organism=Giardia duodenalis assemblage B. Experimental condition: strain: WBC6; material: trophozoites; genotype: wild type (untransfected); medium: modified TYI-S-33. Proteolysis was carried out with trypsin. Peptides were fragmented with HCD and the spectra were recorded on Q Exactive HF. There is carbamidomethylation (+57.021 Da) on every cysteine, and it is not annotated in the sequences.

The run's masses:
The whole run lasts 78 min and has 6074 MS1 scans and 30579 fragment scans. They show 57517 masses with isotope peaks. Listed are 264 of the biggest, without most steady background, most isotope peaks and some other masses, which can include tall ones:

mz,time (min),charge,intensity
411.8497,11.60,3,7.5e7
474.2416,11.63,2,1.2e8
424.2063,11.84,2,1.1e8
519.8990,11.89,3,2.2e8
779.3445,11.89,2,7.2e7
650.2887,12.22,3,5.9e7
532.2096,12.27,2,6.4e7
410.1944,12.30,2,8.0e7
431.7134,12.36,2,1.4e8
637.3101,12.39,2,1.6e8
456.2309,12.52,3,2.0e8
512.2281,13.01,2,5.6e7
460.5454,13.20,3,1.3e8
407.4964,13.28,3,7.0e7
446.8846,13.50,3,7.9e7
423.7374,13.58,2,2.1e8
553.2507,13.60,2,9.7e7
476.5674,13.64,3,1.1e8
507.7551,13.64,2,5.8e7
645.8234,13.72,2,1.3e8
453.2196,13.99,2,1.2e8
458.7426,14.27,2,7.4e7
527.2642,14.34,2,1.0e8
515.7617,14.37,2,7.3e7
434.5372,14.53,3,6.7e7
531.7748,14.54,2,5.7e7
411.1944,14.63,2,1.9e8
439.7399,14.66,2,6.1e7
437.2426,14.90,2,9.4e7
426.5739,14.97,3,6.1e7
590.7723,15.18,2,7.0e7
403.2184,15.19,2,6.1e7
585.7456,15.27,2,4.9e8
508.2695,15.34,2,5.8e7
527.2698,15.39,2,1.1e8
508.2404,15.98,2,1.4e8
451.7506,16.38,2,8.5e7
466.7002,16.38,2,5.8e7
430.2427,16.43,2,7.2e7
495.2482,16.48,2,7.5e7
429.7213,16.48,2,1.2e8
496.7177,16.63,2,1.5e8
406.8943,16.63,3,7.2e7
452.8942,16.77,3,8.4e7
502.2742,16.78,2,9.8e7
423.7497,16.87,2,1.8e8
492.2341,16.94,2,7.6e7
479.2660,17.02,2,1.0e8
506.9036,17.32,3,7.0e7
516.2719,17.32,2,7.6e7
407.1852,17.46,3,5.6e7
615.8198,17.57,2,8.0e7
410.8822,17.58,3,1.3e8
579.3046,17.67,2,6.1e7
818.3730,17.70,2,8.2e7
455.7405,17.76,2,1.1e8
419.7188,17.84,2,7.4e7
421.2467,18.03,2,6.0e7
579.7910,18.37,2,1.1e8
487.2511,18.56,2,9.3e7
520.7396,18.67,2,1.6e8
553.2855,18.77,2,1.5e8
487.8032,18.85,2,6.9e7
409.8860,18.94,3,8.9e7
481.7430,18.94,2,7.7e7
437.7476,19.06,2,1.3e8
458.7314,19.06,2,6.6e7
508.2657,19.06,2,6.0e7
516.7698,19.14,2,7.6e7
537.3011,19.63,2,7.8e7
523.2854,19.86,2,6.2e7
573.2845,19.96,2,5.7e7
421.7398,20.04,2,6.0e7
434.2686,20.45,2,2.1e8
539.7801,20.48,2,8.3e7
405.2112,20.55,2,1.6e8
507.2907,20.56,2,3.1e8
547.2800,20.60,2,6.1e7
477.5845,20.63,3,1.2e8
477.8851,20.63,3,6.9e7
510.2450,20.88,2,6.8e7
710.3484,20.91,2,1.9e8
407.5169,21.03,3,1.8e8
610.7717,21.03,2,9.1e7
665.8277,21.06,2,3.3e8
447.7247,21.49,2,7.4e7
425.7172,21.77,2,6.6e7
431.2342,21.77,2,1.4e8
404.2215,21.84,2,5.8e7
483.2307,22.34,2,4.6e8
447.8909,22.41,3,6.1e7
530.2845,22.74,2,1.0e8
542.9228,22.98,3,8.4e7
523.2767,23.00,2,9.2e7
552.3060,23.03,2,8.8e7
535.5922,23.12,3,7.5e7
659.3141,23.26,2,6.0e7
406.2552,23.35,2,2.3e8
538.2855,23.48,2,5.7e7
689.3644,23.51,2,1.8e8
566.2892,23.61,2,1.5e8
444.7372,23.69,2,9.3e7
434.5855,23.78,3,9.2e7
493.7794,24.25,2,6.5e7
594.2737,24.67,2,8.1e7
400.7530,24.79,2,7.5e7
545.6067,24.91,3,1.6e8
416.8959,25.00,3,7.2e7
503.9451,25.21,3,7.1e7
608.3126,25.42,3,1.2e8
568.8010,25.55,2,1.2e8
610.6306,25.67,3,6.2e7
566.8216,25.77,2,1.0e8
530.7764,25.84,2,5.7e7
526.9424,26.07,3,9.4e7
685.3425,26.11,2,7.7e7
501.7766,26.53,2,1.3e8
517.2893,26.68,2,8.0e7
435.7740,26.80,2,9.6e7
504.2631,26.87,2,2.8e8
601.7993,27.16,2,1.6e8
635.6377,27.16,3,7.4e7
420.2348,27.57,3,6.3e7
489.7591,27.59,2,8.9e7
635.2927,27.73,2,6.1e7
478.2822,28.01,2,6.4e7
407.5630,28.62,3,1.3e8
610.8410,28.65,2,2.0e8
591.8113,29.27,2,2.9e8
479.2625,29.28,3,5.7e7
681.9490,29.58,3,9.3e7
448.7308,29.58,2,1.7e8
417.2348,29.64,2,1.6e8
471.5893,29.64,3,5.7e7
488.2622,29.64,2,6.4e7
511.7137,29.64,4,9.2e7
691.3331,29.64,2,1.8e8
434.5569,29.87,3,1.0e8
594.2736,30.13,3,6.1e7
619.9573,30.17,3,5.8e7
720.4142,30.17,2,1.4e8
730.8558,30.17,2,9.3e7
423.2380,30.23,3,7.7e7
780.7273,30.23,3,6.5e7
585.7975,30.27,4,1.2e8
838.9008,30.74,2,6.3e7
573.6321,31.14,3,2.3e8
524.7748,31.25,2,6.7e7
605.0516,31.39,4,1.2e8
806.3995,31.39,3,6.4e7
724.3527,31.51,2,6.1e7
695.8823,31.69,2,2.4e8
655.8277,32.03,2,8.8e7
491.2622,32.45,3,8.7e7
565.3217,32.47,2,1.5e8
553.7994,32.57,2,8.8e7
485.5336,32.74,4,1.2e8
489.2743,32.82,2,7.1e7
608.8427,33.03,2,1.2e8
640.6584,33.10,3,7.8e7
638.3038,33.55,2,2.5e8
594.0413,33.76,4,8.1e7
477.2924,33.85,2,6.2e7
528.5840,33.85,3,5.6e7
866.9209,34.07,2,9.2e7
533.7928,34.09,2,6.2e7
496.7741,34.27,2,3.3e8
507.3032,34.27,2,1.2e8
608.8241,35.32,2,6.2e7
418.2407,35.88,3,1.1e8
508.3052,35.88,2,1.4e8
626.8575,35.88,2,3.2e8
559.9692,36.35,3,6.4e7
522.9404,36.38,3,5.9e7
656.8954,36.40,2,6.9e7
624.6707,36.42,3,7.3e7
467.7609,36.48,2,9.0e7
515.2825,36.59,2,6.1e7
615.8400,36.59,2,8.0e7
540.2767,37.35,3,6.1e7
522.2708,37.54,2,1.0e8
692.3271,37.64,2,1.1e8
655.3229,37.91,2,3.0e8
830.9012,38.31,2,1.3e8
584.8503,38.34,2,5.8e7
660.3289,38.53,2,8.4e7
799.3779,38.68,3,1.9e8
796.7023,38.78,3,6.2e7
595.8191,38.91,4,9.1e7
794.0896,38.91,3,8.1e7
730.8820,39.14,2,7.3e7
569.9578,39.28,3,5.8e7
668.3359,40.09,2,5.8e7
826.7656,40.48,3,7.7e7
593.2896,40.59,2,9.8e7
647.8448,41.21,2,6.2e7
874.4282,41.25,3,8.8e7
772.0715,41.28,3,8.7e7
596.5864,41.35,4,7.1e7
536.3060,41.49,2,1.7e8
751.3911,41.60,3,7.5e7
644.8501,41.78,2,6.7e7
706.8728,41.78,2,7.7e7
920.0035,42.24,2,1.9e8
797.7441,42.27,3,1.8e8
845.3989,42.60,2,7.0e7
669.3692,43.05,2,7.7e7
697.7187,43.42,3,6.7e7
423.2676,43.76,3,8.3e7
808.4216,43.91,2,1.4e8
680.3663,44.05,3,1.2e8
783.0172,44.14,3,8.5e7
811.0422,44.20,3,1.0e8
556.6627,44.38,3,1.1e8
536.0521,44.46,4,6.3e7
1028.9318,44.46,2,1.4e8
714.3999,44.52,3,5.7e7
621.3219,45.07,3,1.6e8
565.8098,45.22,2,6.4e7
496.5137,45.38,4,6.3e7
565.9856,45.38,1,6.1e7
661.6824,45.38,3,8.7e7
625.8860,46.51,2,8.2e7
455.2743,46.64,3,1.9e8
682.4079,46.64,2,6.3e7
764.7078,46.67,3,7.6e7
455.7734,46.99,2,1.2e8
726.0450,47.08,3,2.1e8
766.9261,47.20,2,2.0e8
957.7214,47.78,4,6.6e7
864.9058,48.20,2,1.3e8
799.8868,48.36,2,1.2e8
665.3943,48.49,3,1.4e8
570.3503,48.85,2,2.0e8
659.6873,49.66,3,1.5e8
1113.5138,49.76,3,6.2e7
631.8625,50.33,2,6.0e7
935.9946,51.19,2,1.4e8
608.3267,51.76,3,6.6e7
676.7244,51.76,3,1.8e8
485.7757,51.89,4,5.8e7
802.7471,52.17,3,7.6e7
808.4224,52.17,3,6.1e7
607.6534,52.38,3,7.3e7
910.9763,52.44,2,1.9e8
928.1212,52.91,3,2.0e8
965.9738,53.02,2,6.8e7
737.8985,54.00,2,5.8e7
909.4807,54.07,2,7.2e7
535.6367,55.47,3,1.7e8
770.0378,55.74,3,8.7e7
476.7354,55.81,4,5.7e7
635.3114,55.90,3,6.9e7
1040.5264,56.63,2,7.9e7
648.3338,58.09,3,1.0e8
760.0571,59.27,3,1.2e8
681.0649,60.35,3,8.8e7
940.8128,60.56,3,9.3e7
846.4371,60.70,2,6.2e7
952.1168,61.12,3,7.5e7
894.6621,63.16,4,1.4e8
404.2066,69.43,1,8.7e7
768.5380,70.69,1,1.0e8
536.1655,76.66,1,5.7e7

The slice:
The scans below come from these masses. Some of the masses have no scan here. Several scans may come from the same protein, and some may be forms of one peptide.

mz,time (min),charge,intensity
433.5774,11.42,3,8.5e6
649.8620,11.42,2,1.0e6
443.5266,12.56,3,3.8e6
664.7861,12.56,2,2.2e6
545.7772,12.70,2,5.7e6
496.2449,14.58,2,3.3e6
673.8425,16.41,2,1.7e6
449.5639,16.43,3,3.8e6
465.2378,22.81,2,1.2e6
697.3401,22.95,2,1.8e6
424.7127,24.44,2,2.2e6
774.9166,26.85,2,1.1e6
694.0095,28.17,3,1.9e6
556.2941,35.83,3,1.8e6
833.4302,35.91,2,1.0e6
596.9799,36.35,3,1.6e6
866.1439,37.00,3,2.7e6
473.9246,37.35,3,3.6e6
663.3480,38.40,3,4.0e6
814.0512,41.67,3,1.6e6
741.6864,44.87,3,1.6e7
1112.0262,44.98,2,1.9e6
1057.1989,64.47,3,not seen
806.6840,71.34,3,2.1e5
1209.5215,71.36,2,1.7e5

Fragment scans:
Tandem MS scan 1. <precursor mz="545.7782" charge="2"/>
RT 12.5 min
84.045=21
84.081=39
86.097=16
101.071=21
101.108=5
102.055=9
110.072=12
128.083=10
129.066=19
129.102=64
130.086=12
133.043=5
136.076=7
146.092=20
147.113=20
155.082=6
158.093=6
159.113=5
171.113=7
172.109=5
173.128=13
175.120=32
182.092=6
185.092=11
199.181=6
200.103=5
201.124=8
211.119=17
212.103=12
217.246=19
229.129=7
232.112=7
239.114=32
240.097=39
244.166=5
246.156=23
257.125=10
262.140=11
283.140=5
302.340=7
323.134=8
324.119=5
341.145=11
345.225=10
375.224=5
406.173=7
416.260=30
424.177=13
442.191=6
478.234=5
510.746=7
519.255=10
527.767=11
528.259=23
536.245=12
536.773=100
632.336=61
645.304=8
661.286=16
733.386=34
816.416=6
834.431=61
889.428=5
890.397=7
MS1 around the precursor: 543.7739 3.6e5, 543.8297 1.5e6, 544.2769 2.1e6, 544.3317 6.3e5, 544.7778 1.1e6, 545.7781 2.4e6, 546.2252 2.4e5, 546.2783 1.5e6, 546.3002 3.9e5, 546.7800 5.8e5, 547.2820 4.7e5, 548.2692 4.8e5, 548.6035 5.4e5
Explained peaks:
175.120: y1 +R
246.156: y2 +A
345.225: y3 +V
416.260: y4 +A
632.336: y6 +SE
733.386: y7 +T
834.431: y8 +T
257.125: b2 +QQ
158.093: y1-NH3
816.416: y8-H2O
239.114: b2-H2O
240.097: b2-NH3
341.145: b3-NH3
442.191: b4-NH3
101.071: a1
229.129: a2
536.773: precursor-H2O^2
171.113: AV internal
84.045: imm. E-H2O
102.055: imm. E
First choice: QQTTSEAVAR - secure, 99%

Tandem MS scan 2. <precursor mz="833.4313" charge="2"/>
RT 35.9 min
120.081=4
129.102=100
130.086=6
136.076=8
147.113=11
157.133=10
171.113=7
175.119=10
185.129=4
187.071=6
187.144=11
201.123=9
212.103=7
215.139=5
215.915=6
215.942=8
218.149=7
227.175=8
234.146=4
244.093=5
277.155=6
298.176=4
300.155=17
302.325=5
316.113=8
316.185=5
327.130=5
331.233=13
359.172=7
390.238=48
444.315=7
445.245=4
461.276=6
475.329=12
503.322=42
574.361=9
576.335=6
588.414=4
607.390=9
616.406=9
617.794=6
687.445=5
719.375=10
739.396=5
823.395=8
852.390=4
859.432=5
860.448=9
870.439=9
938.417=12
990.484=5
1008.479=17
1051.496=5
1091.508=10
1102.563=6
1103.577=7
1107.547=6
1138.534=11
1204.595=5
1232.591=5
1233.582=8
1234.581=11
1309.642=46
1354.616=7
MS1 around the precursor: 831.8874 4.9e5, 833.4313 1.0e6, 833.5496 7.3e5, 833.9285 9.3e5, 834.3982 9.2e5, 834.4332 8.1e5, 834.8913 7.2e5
Explained peaks:
147.113: y1 +K
576.335: y6
739.396: y7 +Y
870.439: y8 +M
1309.642: y12
719.375: y13^2 +K
1234.581: b11
617.794: b11^2
129.102: y1-H2O
130.086: y1-NH3
201.123: a2
136.076: imm. Y
First choice: DLKPDNIMYSGATLK - secure, 98%
Another precursor seems to contribute: ALQDTSIDSEFAVDR (2+), giving y1 175.119, b2 185.129, y7 823.395, y8 938.417, y10 1138.534, y12 1354.616

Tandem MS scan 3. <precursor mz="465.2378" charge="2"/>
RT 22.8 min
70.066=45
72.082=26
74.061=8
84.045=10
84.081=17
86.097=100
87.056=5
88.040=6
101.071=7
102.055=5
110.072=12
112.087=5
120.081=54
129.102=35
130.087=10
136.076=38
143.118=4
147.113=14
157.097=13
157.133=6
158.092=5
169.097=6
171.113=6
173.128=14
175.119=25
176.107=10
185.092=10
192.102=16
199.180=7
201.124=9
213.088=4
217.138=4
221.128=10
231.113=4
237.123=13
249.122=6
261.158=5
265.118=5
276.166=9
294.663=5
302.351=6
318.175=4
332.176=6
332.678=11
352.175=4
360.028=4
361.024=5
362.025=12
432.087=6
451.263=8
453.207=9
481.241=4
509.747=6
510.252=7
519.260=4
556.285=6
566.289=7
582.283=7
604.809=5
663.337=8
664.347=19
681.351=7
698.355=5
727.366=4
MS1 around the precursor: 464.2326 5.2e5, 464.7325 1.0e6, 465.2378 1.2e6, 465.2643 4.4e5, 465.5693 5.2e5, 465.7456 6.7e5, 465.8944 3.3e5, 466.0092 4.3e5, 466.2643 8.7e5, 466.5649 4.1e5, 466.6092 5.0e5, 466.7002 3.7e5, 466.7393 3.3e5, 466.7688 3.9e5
Explained peaks:
147.113: y1 +K
261.158: y2 +N
318.175: y3 +G
481.241: y4 +Y
582.283: y5 +T
681.351: y6 +V
249.122: b2 +FT
129.102: y1-H2O
130.087: y1-NH3
663.337: y6-H2O
332.176: y6-H2O^2
231.113: b2-H2O
221.128: a2
72.082: imm. V
74.061: imm. T
84.081: imm. K-NH3
87.056: imm. N
120.081: imm. F
136.076: imm. Y
First choice: FTVTYGNK - secure, 99%

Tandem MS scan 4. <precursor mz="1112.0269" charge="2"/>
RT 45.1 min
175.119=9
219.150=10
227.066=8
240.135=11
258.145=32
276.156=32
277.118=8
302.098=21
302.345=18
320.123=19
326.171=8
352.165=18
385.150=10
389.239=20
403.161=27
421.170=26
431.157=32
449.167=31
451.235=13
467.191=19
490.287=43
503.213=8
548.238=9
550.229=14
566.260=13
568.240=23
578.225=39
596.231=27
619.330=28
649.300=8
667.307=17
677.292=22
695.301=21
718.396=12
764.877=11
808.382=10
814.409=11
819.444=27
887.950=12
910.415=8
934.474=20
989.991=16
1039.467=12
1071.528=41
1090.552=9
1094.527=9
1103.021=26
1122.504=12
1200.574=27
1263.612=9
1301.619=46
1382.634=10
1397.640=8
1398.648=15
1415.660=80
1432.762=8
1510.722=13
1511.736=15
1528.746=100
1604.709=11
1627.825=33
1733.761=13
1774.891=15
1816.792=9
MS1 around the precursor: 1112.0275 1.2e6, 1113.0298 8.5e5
Explained peaks:
276.156: y2 +EK
389.239: y3 +L
490.287: y4 +T
619.330: y5 +E
718.396: y6 +V
819.444: y7 +T
934.474: y8 +D
1071.528: y9 +H
1200.574: y10 +E
1301.619: y11 +T
1415.660: y12 +N
1528.746: y13 +L
764.877: y13^2
1627.825: y14 +V
814.409: y14^2
1774.891: y15 +F
887.950: y15^2
989.991: y17^2 +GF
302.098: b3 +EDG
449.167: b4 +F
596.231: b5 +F
695.301: b6 +V
808.382: b7 +L
1604.709: b14
1733.761: b15 +E
258.145: y2-H2O
1397.640: y12-H2O
1398.648: y12-NH3
1510.722: y13-H2O
227.066: b2-H2O
431.157: b4-H2O
578.225: b5-H2O
677.292: b6-H2O
1816.792: b16-H2O
421.170: a4
568.240: a5
667.307: a6
1103.021: precursor-H2O^2
320.123: DGF internal
352.165: GFF internal
451.235: GFFV internal
467.191: DGFF internal
1511.736: y13-H2O+i
First choice: EDGFFVLNTEHDTVETLEK - secure, 99%

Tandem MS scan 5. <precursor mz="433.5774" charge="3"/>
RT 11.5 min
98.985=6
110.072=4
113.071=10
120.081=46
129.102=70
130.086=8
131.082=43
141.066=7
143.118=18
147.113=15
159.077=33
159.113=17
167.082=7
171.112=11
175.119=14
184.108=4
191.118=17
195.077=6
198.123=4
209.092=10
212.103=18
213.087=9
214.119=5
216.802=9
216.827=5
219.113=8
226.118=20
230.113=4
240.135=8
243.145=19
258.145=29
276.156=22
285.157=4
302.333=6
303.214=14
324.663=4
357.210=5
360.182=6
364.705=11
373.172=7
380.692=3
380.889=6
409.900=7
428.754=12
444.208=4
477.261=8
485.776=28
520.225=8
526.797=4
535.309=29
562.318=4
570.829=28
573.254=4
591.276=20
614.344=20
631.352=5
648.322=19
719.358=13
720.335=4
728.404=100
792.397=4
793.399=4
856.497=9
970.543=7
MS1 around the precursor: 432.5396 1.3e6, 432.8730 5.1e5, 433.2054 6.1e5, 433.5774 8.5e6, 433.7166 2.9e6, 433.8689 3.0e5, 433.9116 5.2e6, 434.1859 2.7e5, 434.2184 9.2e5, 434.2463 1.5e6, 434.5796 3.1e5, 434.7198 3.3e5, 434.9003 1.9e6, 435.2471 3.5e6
Explained peaks:
175.119: y1 +R
303.214: y2 +K
631.352: y5 +AQE
728.404: y6 +P
364.705: y6^2
856.497: y7 +K
428.754: y7^2
970.543: y8 +N
485.776: y8^2
535.309: y9^2 +V
357.210: y9^3
570.829: y10^2 +A
380.889: y10^3
614.344: y11^2 +S
409.900: y11^3
159.077: b2 +AS
230.113: b3 +A
477.261: y8-NH3^2
526.797: y9-NH3^2
562.318: y10-NH3^2
141.066: b2-H2O
212.103: b3-H2O
131.082: a2
143.118: AV-CO internal
171.112: AV internal
214.119: VN internal
240.135: EK-H2O internal
243.145: NK internal
258.145: EK internal
285.157: AVN internal
First choice: ASAVNKPAQEKR - secure, 99%
Another precursor seems to contribute: FAKEDEK (2+), giving y1 147.113, b2 219.113, y2 276.156, y4 520.225, b5 591.276, y5 648.322, y6 719.358

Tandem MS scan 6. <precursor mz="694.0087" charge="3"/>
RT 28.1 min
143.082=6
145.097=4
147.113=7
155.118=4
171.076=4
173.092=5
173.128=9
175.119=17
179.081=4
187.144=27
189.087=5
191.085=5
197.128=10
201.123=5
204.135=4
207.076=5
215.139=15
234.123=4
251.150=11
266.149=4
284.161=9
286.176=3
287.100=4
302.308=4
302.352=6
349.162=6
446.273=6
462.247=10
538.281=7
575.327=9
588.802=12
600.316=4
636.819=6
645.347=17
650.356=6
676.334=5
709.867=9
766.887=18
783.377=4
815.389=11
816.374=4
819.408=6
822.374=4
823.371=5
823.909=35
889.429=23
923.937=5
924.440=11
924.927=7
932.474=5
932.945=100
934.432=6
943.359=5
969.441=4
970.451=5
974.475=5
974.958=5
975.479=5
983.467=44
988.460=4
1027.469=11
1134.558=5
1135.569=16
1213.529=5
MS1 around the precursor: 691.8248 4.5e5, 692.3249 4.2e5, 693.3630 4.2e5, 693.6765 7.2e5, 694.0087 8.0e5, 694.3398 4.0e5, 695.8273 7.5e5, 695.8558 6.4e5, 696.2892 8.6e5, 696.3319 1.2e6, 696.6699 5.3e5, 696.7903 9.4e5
Explained peaks:
175.119: y1 +R
446.273: y4 +ASL
538.281: y9^2
588.802: y10^2 +T
645.347: y11^2 +L
709.867: y12^2 +E
766.887: y13^2 +N
823.909: y14^2 +N
889.429: y15^2 +M
932.945: y16^2 +S
983.467: y17^2 +T
215.139: b2 +IT
815.389: y14-NH3^2
923.937: y16-H2O^2
924.440: y16-NH3^2
974.958: y17-NH3^2
197.128: b2-H2O
284.161: b3-H2O
187.144: a2
171.076: TS-H2O internal
173.128: SL-CO internal
189.087: TS internal
201.123: SL internal
First choice: ITSMNNELTSQREEASLR via the M+1 peak - secure, 99%

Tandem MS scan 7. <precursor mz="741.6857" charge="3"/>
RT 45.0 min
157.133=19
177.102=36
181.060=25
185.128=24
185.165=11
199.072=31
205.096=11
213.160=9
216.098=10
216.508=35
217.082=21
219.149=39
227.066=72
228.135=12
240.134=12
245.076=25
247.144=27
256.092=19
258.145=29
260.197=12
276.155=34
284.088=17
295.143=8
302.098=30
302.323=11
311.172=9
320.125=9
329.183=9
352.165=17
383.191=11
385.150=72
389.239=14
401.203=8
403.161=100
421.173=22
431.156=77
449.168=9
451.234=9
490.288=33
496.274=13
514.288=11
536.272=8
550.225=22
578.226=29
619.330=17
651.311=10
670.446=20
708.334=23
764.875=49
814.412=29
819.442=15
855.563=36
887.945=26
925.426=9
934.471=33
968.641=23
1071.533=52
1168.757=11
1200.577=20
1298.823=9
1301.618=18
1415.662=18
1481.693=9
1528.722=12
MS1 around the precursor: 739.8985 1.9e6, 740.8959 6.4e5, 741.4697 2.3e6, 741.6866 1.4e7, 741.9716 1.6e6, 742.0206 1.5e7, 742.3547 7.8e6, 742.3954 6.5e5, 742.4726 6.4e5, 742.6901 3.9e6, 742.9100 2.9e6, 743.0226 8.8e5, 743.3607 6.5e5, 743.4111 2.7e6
Same neutral mass as scan 4, in a different charge state and at about the same time. Shared peaks include scan 4's y8, y9, y10, y11, y12, y13^2, y14^2 and y15^2.
Explained peaks:
276.155: y2 +EK
389.239: y3 +L
490.288: y4 +T
619.330: y5 +E
819.442: y7 +TV
934.471: y8 +D
1071.533: y9 +H
536.272: y9^2
1200.577: y10 +E
1301.618: y11 +T
651.311: y11^2
1415.662: y12 +N
708.334: y12^2
764.875: y13^2 +L
814.412: y14^2 +V
887.945: y15^2 +F
245.076: b2 +ED
302.098: b3 +G
449.168: b4 +F
258.145: y2-H2O
227.066: b2-H2O
284.088: b3-H2O
431.156: b4-H2O
578.226: b5-H2O
217.082: a2
421.173: a4
177.102: GF-CO internal
185.165: VL-CO internal
205.096: GF internal
213.160: VL internal
216.098: NT internal
219.149: FV-CO internal
228.135: LN internal
247.144: FV internal
295.143: FF internal
311.172: LNT-H2O internal
320.125: DGF internal
329.183: LNT internal
352.165: GFF internal
451.234: GFFV internal
First choice: EDGFFVLNTEHDTVETLEK - secure, 99%

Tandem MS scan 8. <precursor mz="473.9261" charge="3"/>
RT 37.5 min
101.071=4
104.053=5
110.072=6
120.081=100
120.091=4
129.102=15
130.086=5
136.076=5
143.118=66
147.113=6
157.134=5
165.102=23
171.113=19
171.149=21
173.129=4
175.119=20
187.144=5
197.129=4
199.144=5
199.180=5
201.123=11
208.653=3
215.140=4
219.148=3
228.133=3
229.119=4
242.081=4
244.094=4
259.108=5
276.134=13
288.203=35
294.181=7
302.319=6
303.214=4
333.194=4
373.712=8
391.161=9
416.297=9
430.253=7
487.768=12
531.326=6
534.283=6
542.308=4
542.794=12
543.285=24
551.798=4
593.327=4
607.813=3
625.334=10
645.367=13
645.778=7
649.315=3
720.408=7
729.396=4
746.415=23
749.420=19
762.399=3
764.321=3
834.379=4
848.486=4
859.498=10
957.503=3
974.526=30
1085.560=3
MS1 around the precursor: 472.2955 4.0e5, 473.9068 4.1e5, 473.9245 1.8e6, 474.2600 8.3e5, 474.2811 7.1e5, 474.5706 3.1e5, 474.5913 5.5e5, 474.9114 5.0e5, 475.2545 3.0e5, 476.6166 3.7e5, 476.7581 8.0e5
Explained peaks:
175.119: y1 +R
303.214: y2 +K
416.297: y3 +L
208.653: y3^2
531.326: y4 +D
645.367: y5 +N
746.415: y6 +T
373.712: y6^2
859.498: y7 +L
430.253: y7^2
974.526: y8 +D
487.768: y8^2
551.798: y9^2 +Q
625.334: y10^2 +F
171.113: b2 +AV
729.396: y6-NH3
957.503: y8-NH3
1085.560: y9-NH3
542.794: y9-H2O^2
543.285: y9-NH3^2
143.118: a2
187.144: LT-CO internal
197.129: LT-H2O internal
201.123: DL-CO internal
215.140: LT internal
229.119: DL internal
244.094: QD internal
276.134: FQ internal
391.161: FQD internal
101.071: imm. Q
120.081: imm. F
First choice: AVFQDLTNDLKR - secure, 99%

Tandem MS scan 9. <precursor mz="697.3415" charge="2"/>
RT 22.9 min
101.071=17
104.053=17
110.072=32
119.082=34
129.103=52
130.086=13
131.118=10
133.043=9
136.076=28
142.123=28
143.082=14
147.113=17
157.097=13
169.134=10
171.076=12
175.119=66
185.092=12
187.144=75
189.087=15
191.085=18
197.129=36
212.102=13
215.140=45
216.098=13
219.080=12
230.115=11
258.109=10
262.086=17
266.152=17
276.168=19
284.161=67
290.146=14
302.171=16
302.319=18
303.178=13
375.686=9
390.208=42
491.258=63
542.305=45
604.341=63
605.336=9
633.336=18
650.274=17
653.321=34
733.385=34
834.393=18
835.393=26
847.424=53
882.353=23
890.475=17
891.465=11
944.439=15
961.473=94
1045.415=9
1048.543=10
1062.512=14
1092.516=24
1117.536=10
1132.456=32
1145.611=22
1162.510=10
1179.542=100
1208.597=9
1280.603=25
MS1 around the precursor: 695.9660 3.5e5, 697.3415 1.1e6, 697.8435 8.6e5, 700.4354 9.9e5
Explained peaks:
175.119: y1 +R
303.178: y2 +Q
390.208: y3 +S
491.258: y4 +T
604.341: y5 +L
733.385: y6 +E
847.424: y7 +N
961.473: y8 +N
1092.516: y9 +M
1179.542: y10 +S
1280.603: y11 +T
215.140: b2 +IT
302.171: b3 +S
944.439: y8-NH3
1162.510: y10-NH3
197.129: b2-H2O
284.161: b3-H2O
187.144: a2
171.076: TS-H2O internal
189.087: TS internal
191.085: SM-CO internal
216.098: SQ internal
219.080: SM internal
101.071: imm. Q
104.053: imm. M
First choice: ITSMNNELTSQR - secure, 99%

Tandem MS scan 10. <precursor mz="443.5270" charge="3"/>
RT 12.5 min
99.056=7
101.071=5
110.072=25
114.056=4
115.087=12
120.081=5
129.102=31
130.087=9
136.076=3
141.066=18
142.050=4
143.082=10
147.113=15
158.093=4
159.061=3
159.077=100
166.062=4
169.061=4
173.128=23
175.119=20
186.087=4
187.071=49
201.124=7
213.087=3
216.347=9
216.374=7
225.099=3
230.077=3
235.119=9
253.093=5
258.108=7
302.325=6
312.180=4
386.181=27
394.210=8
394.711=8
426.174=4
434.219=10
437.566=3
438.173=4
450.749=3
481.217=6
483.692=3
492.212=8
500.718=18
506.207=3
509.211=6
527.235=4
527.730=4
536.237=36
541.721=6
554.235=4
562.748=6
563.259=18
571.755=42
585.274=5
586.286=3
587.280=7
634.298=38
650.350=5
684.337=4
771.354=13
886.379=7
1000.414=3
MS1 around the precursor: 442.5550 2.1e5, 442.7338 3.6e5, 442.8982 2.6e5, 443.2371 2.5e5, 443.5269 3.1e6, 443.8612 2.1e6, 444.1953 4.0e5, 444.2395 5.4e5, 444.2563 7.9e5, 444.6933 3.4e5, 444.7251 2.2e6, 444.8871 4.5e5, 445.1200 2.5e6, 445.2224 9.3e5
Explained peaks:
175.119: y1 +R
434.219: y3 +CV
563.259: y4 +E
634.298: y5 +A
771.354: y6 +H
386.181: y6^2
886.379: y7 +D
1000.414: y8 +N
500.718: y8^2
536.237: y9^2 +A
571.755: y10^2 +A
187.071: b2 +DA
258.108: b3 +A
158.093: y1-NH3
527.235: y9-H2O^2
527.730: y9-NH3^2
562.748: y10-H2O^2
169.061: b2-H2O
159.077: a2
115.087: AA-CO internal
143.082: AA internal
186.087: AN internal
225.099: DH-CO internal
230.077: ND internal
253.093: DH internal
438.173: ANDH internal
110.072: imm. H
First choice: DAAANDHAECVR - secure, 99%

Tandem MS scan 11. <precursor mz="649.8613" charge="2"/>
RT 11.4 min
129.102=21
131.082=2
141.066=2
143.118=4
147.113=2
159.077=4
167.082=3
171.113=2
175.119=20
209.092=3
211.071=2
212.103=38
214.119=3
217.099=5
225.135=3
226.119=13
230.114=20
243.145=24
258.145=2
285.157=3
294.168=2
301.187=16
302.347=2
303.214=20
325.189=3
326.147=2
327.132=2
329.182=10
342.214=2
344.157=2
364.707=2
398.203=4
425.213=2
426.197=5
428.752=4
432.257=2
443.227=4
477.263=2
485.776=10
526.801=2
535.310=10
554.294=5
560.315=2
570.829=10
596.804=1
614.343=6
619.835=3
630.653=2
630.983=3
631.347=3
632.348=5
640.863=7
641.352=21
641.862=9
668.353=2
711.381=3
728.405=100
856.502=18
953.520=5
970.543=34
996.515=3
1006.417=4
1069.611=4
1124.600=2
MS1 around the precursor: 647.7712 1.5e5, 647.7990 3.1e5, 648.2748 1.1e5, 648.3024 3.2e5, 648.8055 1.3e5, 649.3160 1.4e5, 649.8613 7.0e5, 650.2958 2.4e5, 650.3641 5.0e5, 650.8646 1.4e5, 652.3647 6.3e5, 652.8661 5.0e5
Same neutral mass as scan 5, in a different charge state and at about the same time. Recurring here: that scan's y6^2, y7, y7^2, y8, y8^2, y9^2, y10^2 and y11^2.
Explained peaks:
175.119: y1 +R
303.214: y2 +K
432.257: y3 +E
560.315: y4 +Q
631.347: y5 +A
728.405: y6 +P
364.707: y6^2
856.502: y7 +K
428.752: y7^2
970.543: y8 +N
485.776: y8^2
1069.611: y9 +V
535.310: y9^2
570.829: y10^2 +A
614.343: y11^2 +S
159.077: b2 +AS
230.114: b3 +A
329.182: b4 +V
443.227: b5 +N
996.515: b10
1124.600: b11 +K
711.381: y6-NH3
953.520: y8-NH3
477.263: y8-NH3^2
526.801: y9-NH3^2
141.066: b2-H2O
212.103: b3-H2O
425.213: b5-H2O
426.197: b5-NH3
554.294: b6-NH3
131.082: a2
301.187: a4
640.863: precursor-H2O^2
641.352: precursor-NH3^2
143.118: AV-CO internal
171.113: AV internal
214.119: VN internal
243.145: NK internal
258.145: EK internal
285.157: AVN internal
342.214: VNK internal
First choice: ASAVNKPAQEKR - secure, 99%

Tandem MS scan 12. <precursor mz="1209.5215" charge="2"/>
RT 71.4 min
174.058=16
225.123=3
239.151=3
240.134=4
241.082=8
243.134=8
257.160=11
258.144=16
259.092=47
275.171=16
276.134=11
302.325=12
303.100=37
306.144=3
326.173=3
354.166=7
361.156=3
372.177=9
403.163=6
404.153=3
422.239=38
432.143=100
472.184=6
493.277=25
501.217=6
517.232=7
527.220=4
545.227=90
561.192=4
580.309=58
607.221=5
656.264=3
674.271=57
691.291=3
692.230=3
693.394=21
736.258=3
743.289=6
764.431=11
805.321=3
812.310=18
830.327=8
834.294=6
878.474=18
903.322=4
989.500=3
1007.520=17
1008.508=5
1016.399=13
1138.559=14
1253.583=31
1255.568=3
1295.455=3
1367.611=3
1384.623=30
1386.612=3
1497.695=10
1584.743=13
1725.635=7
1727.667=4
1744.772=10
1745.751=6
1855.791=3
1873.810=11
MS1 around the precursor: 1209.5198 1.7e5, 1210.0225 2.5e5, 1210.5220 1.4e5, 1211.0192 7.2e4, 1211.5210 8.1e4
Explained peaks:
275.171: y2 +QK
422.239: y3 +F
493.277: y4 +A
580.309: y5 +S
693.394: y6 +L
764.431: y7 +A
878.474: y8 +N
1007.520: y9 +E
1138.559: y10 +M
1253.583: y11 +D
1384.623: y12 +M
1497.695: y13 +L
1584.743: y14 +S
1744.772: y15 +C
1873.810: y16 +E
174.058: b1 +[Acetyl]-M
303.100: b2 +E
432.143: b3 +E
545.227: b4 +I
674.271: b5 +E
834.294: b6 +C
1725.635: b14
257.160: y2-H2O
258.144: y2-NH3
989.500: y9-H2O
1855.791: y16-H2O
527.220: b4-H2O
656.264: b5-H2O
903.322: b7-H2O
1016.399: b8-H2O
404.153: a3
517.232: a4
225.123: EI-H2O internal
241.082: EE-H2O internal
243.134: EI internal
259.092: EE internal
276.134: FQ internal
306.144: SAF internal
354.166: EEI-H2O internal
361.156: CSL internal
372.177: EEI internal
403.163: IEC internal
501.217: EEIE internal
First choice: [Acetyl]-MEEIECSLMDMENALSAFQK - secure, 99%

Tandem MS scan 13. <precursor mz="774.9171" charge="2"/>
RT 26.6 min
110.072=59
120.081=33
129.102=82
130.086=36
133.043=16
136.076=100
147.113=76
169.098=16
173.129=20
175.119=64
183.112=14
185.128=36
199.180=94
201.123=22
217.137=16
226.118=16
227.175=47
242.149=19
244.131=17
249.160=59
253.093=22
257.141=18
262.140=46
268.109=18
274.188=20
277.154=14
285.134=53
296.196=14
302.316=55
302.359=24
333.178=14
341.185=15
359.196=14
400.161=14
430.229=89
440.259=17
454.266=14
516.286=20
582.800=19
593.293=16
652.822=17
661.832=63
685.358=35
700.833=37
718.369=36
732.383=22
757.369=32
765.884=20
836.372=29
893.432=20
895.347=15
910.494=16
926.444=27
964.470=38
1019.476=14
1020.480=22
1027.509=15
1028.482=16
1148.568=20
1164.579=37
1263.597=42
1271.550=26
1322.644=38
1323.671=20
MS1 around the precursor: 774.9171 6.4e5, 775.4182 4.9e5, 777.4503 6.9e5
Explained peaks:
147.113: y1 +K
262.140: y2 +D
333.178: y3 +A
430.229: y4 +P
593.293: y5 +Y
836.372: y7 +EN
964.470: y8 +K
1164.579: y10 +SL
582.800: y10^2
1322.644: y12 +SA
661.832: y12^2
718.369: y13^2 +L
227.175: b2 +LL
129.102: y1-H2O
130.086: y1-NH3
244.131: y2-H2O
652.822: y12-H2O^2
296.196: b3-H2O
454.266: b5-H2O
199.180: a2
169.098: PA internal
173.129: LS-CO internal
183.112: LS-H2O internal
201.123: LS internal
136.076: imm. Y
First choice: LLSASLKENYPADK - secure, 99%

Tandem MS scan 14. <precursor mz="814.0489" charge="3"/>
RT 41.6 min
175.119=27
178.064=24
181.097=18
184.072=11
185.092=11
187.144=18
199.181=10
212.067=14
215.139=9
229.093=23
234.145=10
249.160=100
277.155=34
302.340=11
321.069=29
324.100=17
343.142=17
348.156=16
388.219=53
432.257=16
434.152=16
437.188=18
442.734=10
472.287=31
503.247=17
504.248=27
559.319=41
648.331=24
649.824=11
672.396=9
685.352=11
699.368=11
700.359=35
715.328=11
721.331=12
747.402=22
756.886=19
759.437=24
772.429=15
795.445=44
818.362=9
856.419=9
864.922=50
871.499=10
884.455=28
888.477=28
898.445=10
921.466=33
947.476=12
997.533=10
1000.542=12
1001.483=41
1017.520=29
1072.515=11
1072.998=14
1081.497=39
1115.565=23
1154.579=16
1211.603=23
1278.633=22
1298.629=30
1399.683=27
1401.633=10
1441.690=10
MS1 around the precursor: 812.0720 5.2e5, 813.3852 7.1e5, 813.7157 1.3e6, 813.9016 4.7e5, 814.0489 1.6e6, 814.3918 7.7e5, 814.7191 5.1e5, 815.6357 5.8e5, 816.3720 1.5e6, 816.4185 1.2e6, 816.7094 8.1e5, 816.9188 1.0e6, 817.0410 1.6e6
Explained peaks:
175.119: y1 +R
472.287: y4 +PLS
559.319: y5 +S
759.437: y7 +SI
888.477: y8 +E
1017.520: y9 +E
1154.579: y10 +H
1211.603: y11 +G
1298.629: y12 +S
649.824: y12^2
1399.683: y13 +T
756.886: y14^2 +L
864.922: y16^2 +TD
921.466: y17^2 +L
1001.483: y18^2 +C
1081.497: y19^2 +C
721.331: y19^3
277.155: b2 +IY
437.188: b3 +C
249.160: a2
185.092: SP internal
187.144: LT-CO internal
215.139: LT internal
321.069: CC internal
324.100: YC internal
434.152: CCL internal
First choice: IYCCLTDLTSGHEESISPLSR via the M+2 peak - secure, 99%

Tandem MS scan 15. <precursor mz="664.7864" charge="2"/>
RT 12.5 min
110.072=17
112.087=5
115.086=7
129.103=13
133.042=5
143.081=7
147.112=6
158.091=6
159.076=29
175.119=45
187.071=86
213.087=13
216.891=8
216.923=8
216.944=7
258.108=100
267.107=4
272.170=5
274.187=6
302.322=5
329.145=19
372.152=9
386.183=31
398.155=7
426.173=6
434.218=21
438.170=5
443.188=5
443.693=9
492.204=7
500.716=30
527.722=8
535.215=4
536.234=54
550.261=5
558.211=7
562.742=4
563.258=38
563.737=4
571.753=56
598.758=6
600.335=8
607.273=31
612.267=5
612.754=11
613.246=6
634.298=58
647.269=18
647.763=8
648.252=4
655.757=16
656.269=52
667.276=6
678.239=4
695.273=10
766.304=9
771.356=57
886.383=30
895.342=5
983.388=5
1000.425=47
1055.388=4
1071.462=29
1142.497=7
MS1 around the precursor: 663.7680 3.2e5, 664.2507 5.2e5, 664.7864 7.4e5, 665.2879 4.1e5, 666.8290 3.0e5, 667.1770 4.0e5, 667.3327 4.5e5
Same neutral mass as scan 10, in a different charge state and at about the same time. The peaks in common include that scan's y5, y6, y6^2, y7, y8, y8^2, y9^2 and y10^2.
Explained peaks:
175.119: y1 +R
274.187: y2 +V
434.218: y3 +C
563.258: y4 +E
634.298: y5 +A
771.356: y6 +H
386.183: y6^2
886.383: y7 +D
443.693: y7^2
1000.425: y8 +N
500.716: y8^2
1071.462: y9 +A
536.234: y9^2
1142.497: y10 +A
571.753: y10^2
607.273: y11^2 +A
187.071: b2 +DA
258.108: b3 +A
329.145: b4 +A
443.188: b5 +N
558.211: b6 +D
695.273: b7 +H
766.304: b8 +A
1055.388: b10 +EC
158.091: y1-NH3
492.204: y8-NH3^2
527.722: y9-NH3^2
598.758: y11-NH3^2
159.076: a2
667.276: a7
656.269: precursor-NH3^2
115.086: AA-CO internal
143.081: AA internal
372.152: AAND internal
438.170: ANDH internal
110.072: imm. H
112.087: imm. R-NH3
133.042: imm. C(cam)
First choice: DAAANDHAECVR - secure, 99%

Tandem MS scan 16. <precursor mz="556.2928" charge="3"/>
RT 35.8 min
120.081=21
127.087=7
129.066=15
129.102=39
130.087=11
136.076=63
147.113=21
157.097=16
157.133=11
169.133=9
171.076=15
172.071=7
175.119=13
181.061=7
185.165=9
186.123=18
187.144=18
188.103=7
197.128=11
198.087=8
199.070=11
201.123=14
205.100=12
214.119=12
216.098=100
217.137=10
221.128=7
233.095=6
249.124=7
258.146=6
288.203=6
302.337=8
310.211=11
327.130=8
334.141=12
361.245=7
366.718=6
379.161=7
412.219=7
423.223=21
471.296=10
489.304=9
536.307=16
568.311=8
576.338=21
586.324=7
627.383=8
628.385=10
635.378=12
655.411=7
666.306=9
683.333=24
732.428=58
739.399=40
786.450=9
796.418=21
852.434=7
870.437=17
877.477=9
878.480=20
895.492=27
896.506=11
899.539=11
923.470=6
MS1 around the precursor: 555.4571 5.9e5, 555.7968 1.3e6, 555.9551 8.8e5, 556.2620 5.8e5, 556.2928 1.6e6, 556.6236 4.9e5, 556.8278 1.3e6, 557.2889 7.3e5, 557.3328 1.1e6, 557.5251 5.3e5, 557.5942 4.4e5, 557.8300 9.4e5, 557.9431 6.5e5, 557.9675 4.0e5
Explained peaks:
147.113: y1 +K
361.245: y3 +TL
489.304: y5 +GA
576.338: y6 +S
739.399: y7 +Y
870.437: y8 +M
683.333: b6
796.418: b7 +I
129.102: y1-H2O
130.087: y1-NH3
471.296: y5-H2O
852.434: y8-H2O
666.306: b6-NH3
201.123: a2
198.087: SGA-H2O internal
216.098: SGA internal
327.130: PDN internal
379.161: YSGA internal
136.076: imm. Y
First choice: DLKPDNIMYSGATLK via the M+1 peak - secure, 99%

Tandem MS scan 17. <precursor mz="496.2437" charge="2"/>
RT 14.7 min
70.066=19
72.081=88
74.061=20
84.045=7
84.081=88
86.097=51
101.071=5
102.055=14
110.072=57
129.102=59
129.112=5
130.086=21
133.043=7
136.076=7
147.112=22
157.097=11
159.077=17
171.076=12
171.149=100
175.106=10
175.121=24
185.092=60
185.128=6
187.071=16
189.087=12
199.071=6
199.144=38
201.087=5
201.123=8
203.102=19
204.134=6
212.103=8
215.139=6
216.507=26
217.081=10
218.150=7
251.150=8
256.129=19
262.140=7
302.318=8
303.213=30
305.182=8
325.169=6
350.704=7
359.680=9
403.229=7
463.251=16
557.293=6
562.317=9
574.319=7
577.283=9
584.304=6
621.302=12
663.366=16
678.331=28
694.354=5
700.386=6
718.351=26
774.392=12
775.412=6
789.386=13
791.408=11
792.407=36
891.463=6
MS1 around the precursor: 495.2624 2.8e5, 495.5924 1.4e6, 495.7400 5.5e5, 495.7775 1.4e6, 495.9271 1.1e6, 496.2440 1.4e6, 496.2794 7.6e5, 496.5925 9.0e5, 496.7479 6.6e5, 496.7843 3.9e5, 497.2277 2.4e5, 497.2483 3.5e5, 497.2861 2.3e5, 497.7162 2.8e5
Explained peaks:
147.112: y1 +K
218.150: y2 +A
403.229: y4 +AN
621.302: y6 +SM
718.351: y7 +P
359.680: y7^2
789.386: y8 +A
203.102: b2 +TT
129.102: y1-H2O
130.086: y1-NH3
201.123: y2-NH3
185.092: b2-H2O
256.129: b3-H2O
74.061: a1
175.106: a2
70.066: imm. P
84.081: imm. K-NH3
First choice: TTAPSMANAK - probable, 90%
Another precursor seems to contribute: VVETVGTTGK (2+), giving b2 199.144, y2 204.134, y3 305.182, y5 463.251, y6 562.317, y7 663.366, y8 792.407

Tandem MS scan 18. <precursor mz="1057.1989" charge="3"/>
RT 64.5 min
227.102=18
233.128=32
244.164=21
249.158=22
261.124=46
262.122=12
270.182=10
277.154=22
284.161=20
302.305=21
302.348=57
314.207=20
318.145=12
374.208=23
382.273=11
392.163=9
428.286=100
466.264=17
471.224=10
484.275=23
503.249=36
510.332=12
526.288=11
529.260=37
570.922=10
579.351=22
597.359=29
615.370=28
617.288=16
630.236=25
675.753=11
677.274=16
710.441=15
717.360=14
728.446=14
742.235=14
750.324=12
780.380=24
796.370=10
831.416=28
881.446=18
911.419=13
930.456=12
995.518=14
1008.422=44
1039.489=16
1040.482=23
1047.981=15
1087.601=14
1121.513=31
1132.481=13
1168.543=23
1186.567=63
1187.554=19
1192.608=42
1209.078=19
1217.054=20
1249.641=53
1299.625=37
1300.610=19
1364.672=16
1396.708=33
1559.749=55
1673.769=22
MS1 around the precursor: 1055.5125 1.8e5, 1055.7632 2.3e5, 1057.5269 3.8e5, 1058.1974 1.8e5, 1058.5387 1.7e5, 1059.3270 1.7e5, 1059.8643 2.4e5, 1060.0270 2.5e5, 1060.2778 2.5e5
Explained peaks:
428.286: y4
831.416: y8
529.260: y10^2 +PE
1186.567: y11 +E
1299.625: y12 +L
1559.749: y14 +PY
780.380: y14^2
314.207: b3 +SLL
615.370: b6 +STL
728.446: b7 +L
526.288: y5-NH3
1039.489: y10-H2O
1040.482: y10-NH3
1168.543: y11-H2O
484.275: b5-H2O
597.359: b6-H2O
710.441: b7-H2O
1364.672: b13-H2O
374.208: PYL internal
503.249: PYLE internal
630.236: PENSSD internal
First choice: SLLSTLLSSESYTIDPYLEPENSSDPLAK - uncertain, 50%; SLLSTLLSSESYTINPYLEPENSSDPLAK via the M+1 peak - outside chance, 35%

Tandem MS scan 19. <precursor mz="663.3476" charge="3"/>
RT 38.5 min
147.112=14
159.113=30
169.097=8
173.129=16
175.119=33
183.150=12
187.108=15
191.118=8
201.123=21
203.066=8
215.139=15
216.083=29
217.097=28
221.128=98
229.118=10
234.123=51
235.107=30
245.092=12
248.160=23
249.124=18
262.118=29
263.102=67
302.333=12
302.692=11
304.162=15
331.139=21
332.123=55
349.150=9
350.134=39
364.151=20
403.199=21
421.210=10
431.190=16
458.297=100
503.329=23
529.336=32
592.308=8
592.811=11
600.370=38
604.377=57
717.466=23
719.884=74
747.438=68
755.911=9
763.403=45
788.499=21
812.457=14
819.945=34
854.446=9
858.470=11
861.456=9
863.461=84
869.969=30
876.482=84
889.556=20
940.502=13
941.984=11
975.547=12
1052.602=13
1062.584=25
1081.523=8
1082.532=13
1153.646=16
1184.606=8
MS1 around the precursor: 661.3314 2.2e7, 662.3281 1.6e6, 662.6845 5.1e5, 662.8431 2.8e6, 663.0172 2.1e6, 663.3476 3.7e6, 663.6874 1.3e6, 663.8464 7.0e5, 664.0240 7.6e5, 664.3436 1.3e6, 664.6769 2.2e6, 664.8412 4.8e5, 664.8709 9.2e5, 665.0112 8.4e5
Explained peaks:
175.119: y1 +R
304.162: y2 +E
940.502: y8
719.884: y13^2
763.403: y14^2 +S
819.945: y15^2 +L
863.461: y16^2 +S
262.118: b2 +NF
349.150: b3 +S
245.092: b2-NH3
331.139: b3-H2O
332.123: b3-NH3
234.123: a2
First choice: NFSLSPSASRPPLSIEER via the M+1 peak - probable, 90%

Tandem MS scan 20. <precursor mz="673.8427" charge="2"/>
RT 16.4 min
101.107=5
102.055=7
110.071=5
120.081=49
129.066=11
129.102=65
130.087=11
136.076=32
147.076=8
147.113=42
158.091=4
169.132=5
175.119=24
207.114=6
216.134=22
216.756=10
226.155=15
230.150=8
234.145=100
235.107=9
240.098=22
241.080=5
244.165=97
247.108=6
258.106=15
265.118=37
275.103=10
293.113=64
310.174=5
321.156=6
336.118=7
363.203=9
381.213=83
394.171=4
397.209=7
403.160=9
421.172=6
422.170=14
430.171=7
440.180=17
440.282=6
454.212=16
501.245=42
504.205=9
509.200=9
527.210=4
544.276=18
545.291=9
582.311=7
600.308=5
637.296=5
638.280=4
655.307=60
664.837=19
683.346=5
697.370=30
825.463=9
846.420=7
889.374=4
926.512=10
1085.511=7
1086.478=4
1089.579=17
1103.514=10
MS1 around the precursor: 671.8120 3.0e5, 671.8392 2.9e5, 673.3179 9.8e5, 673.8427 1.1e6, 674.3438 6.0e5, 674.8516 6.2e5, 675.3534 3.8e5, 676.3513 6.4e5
Explained peaks:
147.113: y1 +K
244.165: y2 +P
440.282: y4 +PV
697.370: y6 +PC
825.463: y7 +K
926.512: y8 +T
1089.579: y9 +Y
545.291: y9^2
258.106: b2 +EQ
421.172: b3 +Y
1103.514: b9
129.102: y1-H2O
130.087: y1-NH3
226.155: y2-H2O
240.098: b2-H2O
241.080: b2-NH3
403.160: b3-H2O
504.205: b4-H2O
1085.511: b9-H2O
102.055: a1
664.837: precursor-H2O^2
454.212: PCPV internal
101.107: imm. K
136.076: imm. Y
First choice: EQYTKPCPVPK - secure, 99%

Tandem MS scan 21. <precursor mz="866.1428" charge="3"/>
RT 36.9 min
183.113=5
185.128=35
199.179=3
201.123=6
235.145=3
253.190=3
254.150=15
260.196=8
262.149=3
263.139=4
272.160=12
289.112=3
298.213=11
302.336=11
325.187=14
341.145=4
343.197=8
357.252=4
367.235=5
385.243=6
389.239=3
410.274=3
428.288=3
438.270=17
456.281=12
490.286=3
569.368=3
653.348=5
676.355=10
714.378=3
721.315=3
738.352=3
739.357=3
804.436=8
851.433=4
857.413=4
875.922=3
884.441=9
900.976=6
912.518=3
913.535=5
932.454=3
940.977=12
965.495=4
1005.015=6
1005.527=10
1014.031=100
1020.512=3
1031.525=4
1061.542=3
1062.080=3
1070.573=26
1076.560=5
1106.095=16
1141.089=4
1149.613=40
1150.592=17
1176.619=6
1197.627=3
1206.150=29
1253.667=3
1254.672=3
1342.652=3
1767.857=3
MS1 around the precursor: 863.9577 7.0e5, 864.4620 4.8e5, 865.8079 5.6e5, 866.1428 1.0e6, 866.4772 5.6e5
Explained peaks: none
First choice: unknown

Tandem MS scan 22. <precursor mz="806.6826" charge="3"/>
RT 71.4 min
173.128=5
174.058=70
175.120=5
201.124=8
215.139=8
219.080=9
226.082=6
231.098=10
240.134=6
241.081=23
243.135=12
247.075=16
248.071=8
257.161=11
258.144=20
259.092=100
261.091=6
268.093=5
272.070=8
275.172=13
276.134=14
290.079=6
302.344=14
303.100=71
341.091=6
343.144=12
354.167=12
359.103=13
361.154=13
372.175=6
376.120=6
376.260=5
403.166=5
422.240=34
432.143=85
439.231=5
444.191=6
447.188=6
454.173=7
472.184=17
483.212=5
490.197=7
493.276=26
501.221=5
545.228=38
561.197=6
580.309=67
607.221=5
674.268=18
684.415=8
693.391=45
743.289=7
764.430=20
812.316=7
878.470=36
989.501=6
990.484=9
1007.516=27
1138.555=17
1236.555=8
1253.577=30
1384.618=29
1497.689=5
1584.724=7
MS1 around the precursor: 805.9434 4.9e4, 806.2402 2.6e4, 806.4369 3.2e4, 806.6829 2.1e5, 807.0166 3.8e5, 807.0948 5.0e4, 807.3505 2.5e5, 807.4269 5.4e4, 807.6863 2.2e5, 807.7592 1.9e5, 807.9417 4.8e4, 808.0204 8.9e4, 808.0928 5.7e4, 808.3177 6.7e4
Same neutral mass as scan 12, in a different charge state and at about the same time. The peaks in common include scan 12's y7, y8, y9, y10, y11, y12, y13 and y14.
Explained peaks:
275.172: y2 +QK
422.240: y3 +F
493.276: y4 +A
580.309: y5 +S
693.391: y6 +L
764.430: y7 +A
878.470: y8 +N
1007.516: y9 +E
1138.555: y10 +M
1253.577: y11 +D
1384.618: y12 +M
1497.689: y13 +L
1584.724: y14 +S
174.058: b1 +[Acetyl]-M
303.100: b2 +E
432.143: b3 +E
545.228: b4 +I
674.268: b5 +E
257.161: y2-H2O
258.144: y2-NH3
989.501: y9-H2O
990.484: y9-NH3
1236.555: y11-NH3
173.128: SL-CO internal
201.124: SL internal
215.139: EI-CO internal
219.080: MD-CO internal
231.098: EE-CO internal
241.081: EE-H2O internal
243.135: EI internal
247.075: MD internal
248.071: CS internal
259.092: EE internal
261.091: ME internal
272.070: EC-H2O internal
276.134: FQ internal
290.079: EC internal
343.144: CSL-H2O internal
354.167: EEI-H2O internal
361.154: CSL internal
372.175: EEI internal
403.166: IEC internal
447.188: SLMD internal
490.197: IECS internal
501.221: EEIE internal
First choice: [Acetyl]-MEEIECSLMDMENALSAFQK - secure, 99%

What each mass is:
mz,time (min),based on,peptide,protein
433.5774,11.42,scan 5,ASAVNKPAQEKR,-
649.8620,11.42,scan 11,ASAVNKPAQEKR,-
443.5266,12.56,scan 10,DAAANDHAECVR,Uncharacterized protein (A0A132NV33)
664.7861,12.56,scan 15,DAAANDHAECVR,Uncharacterized protein (A0A132NV33)
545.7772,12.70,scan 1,QQTTSEAVAR,-
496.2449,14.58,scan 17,TTAPSMANAK,Uncharacterized protein (A0A132NV33)
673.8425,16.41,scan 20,EQYTKPCPVPK,Uncharacterized protein (A0A132NV33)
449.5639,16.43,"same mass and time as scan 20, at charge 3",EQYTKPCPVPK,Uncharacterized protein (A0A132NV33)
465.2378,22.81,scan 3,FTVTYGNK,Uncharacterized protein (A0A132NV33)
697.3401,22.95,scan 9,ITSMNNELTSQR,Uncharacterized protein (A0A132NV33)
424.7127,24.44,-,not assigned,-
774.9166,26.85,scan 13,LLSASLKENYPADK,-
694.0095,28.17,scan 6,ITSMNNELTSQREEASLR via the M+1 peak,Uncharacterized protein (A0A132NV33)
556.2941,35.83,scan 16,DLKPDNIMYSGATLK via the M+1 peak,-
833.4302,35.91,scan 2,DLKPDNIMYSGATLK,-
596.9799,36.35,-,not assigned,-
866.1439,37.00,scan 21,not assigned,-
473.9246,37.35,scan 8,AVFQDLTNDLKR,Uncharacterized protein (A0A132NV33)
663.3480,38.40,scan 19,NFSLSPSASRPPLSIEER via the M+1 peak,-
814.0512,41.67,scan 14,IYCCLTDLTSGHEESISPLSR via the M+2 peak,-
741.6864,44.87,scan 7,EDGFFVLNTEHDTVETLEK,-
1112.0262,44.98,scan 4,EDGFFVLNTEHDTVETLEK,-
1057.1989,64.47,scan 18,SLLSTLLSSESYTIDPYLEPENSSDPLAK (uncertain),-
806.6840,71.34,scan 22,[Acetyl]-MEEIECSLMDMENALSAFQK,-
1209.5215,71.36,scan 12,[Acetyl]-MEEIECSLMDMENALSAFQK,-

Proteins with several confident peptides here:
- Scans 3, 6, 8, 9, 10, 15, 17 and 20: 7 peptides of Uncharacterized protein (QR46_2064, A0A132NV33). These scans cover residues 22-33, 141-150, 289-296, 393-404, 408-418 and 434-451 of its 497 residues.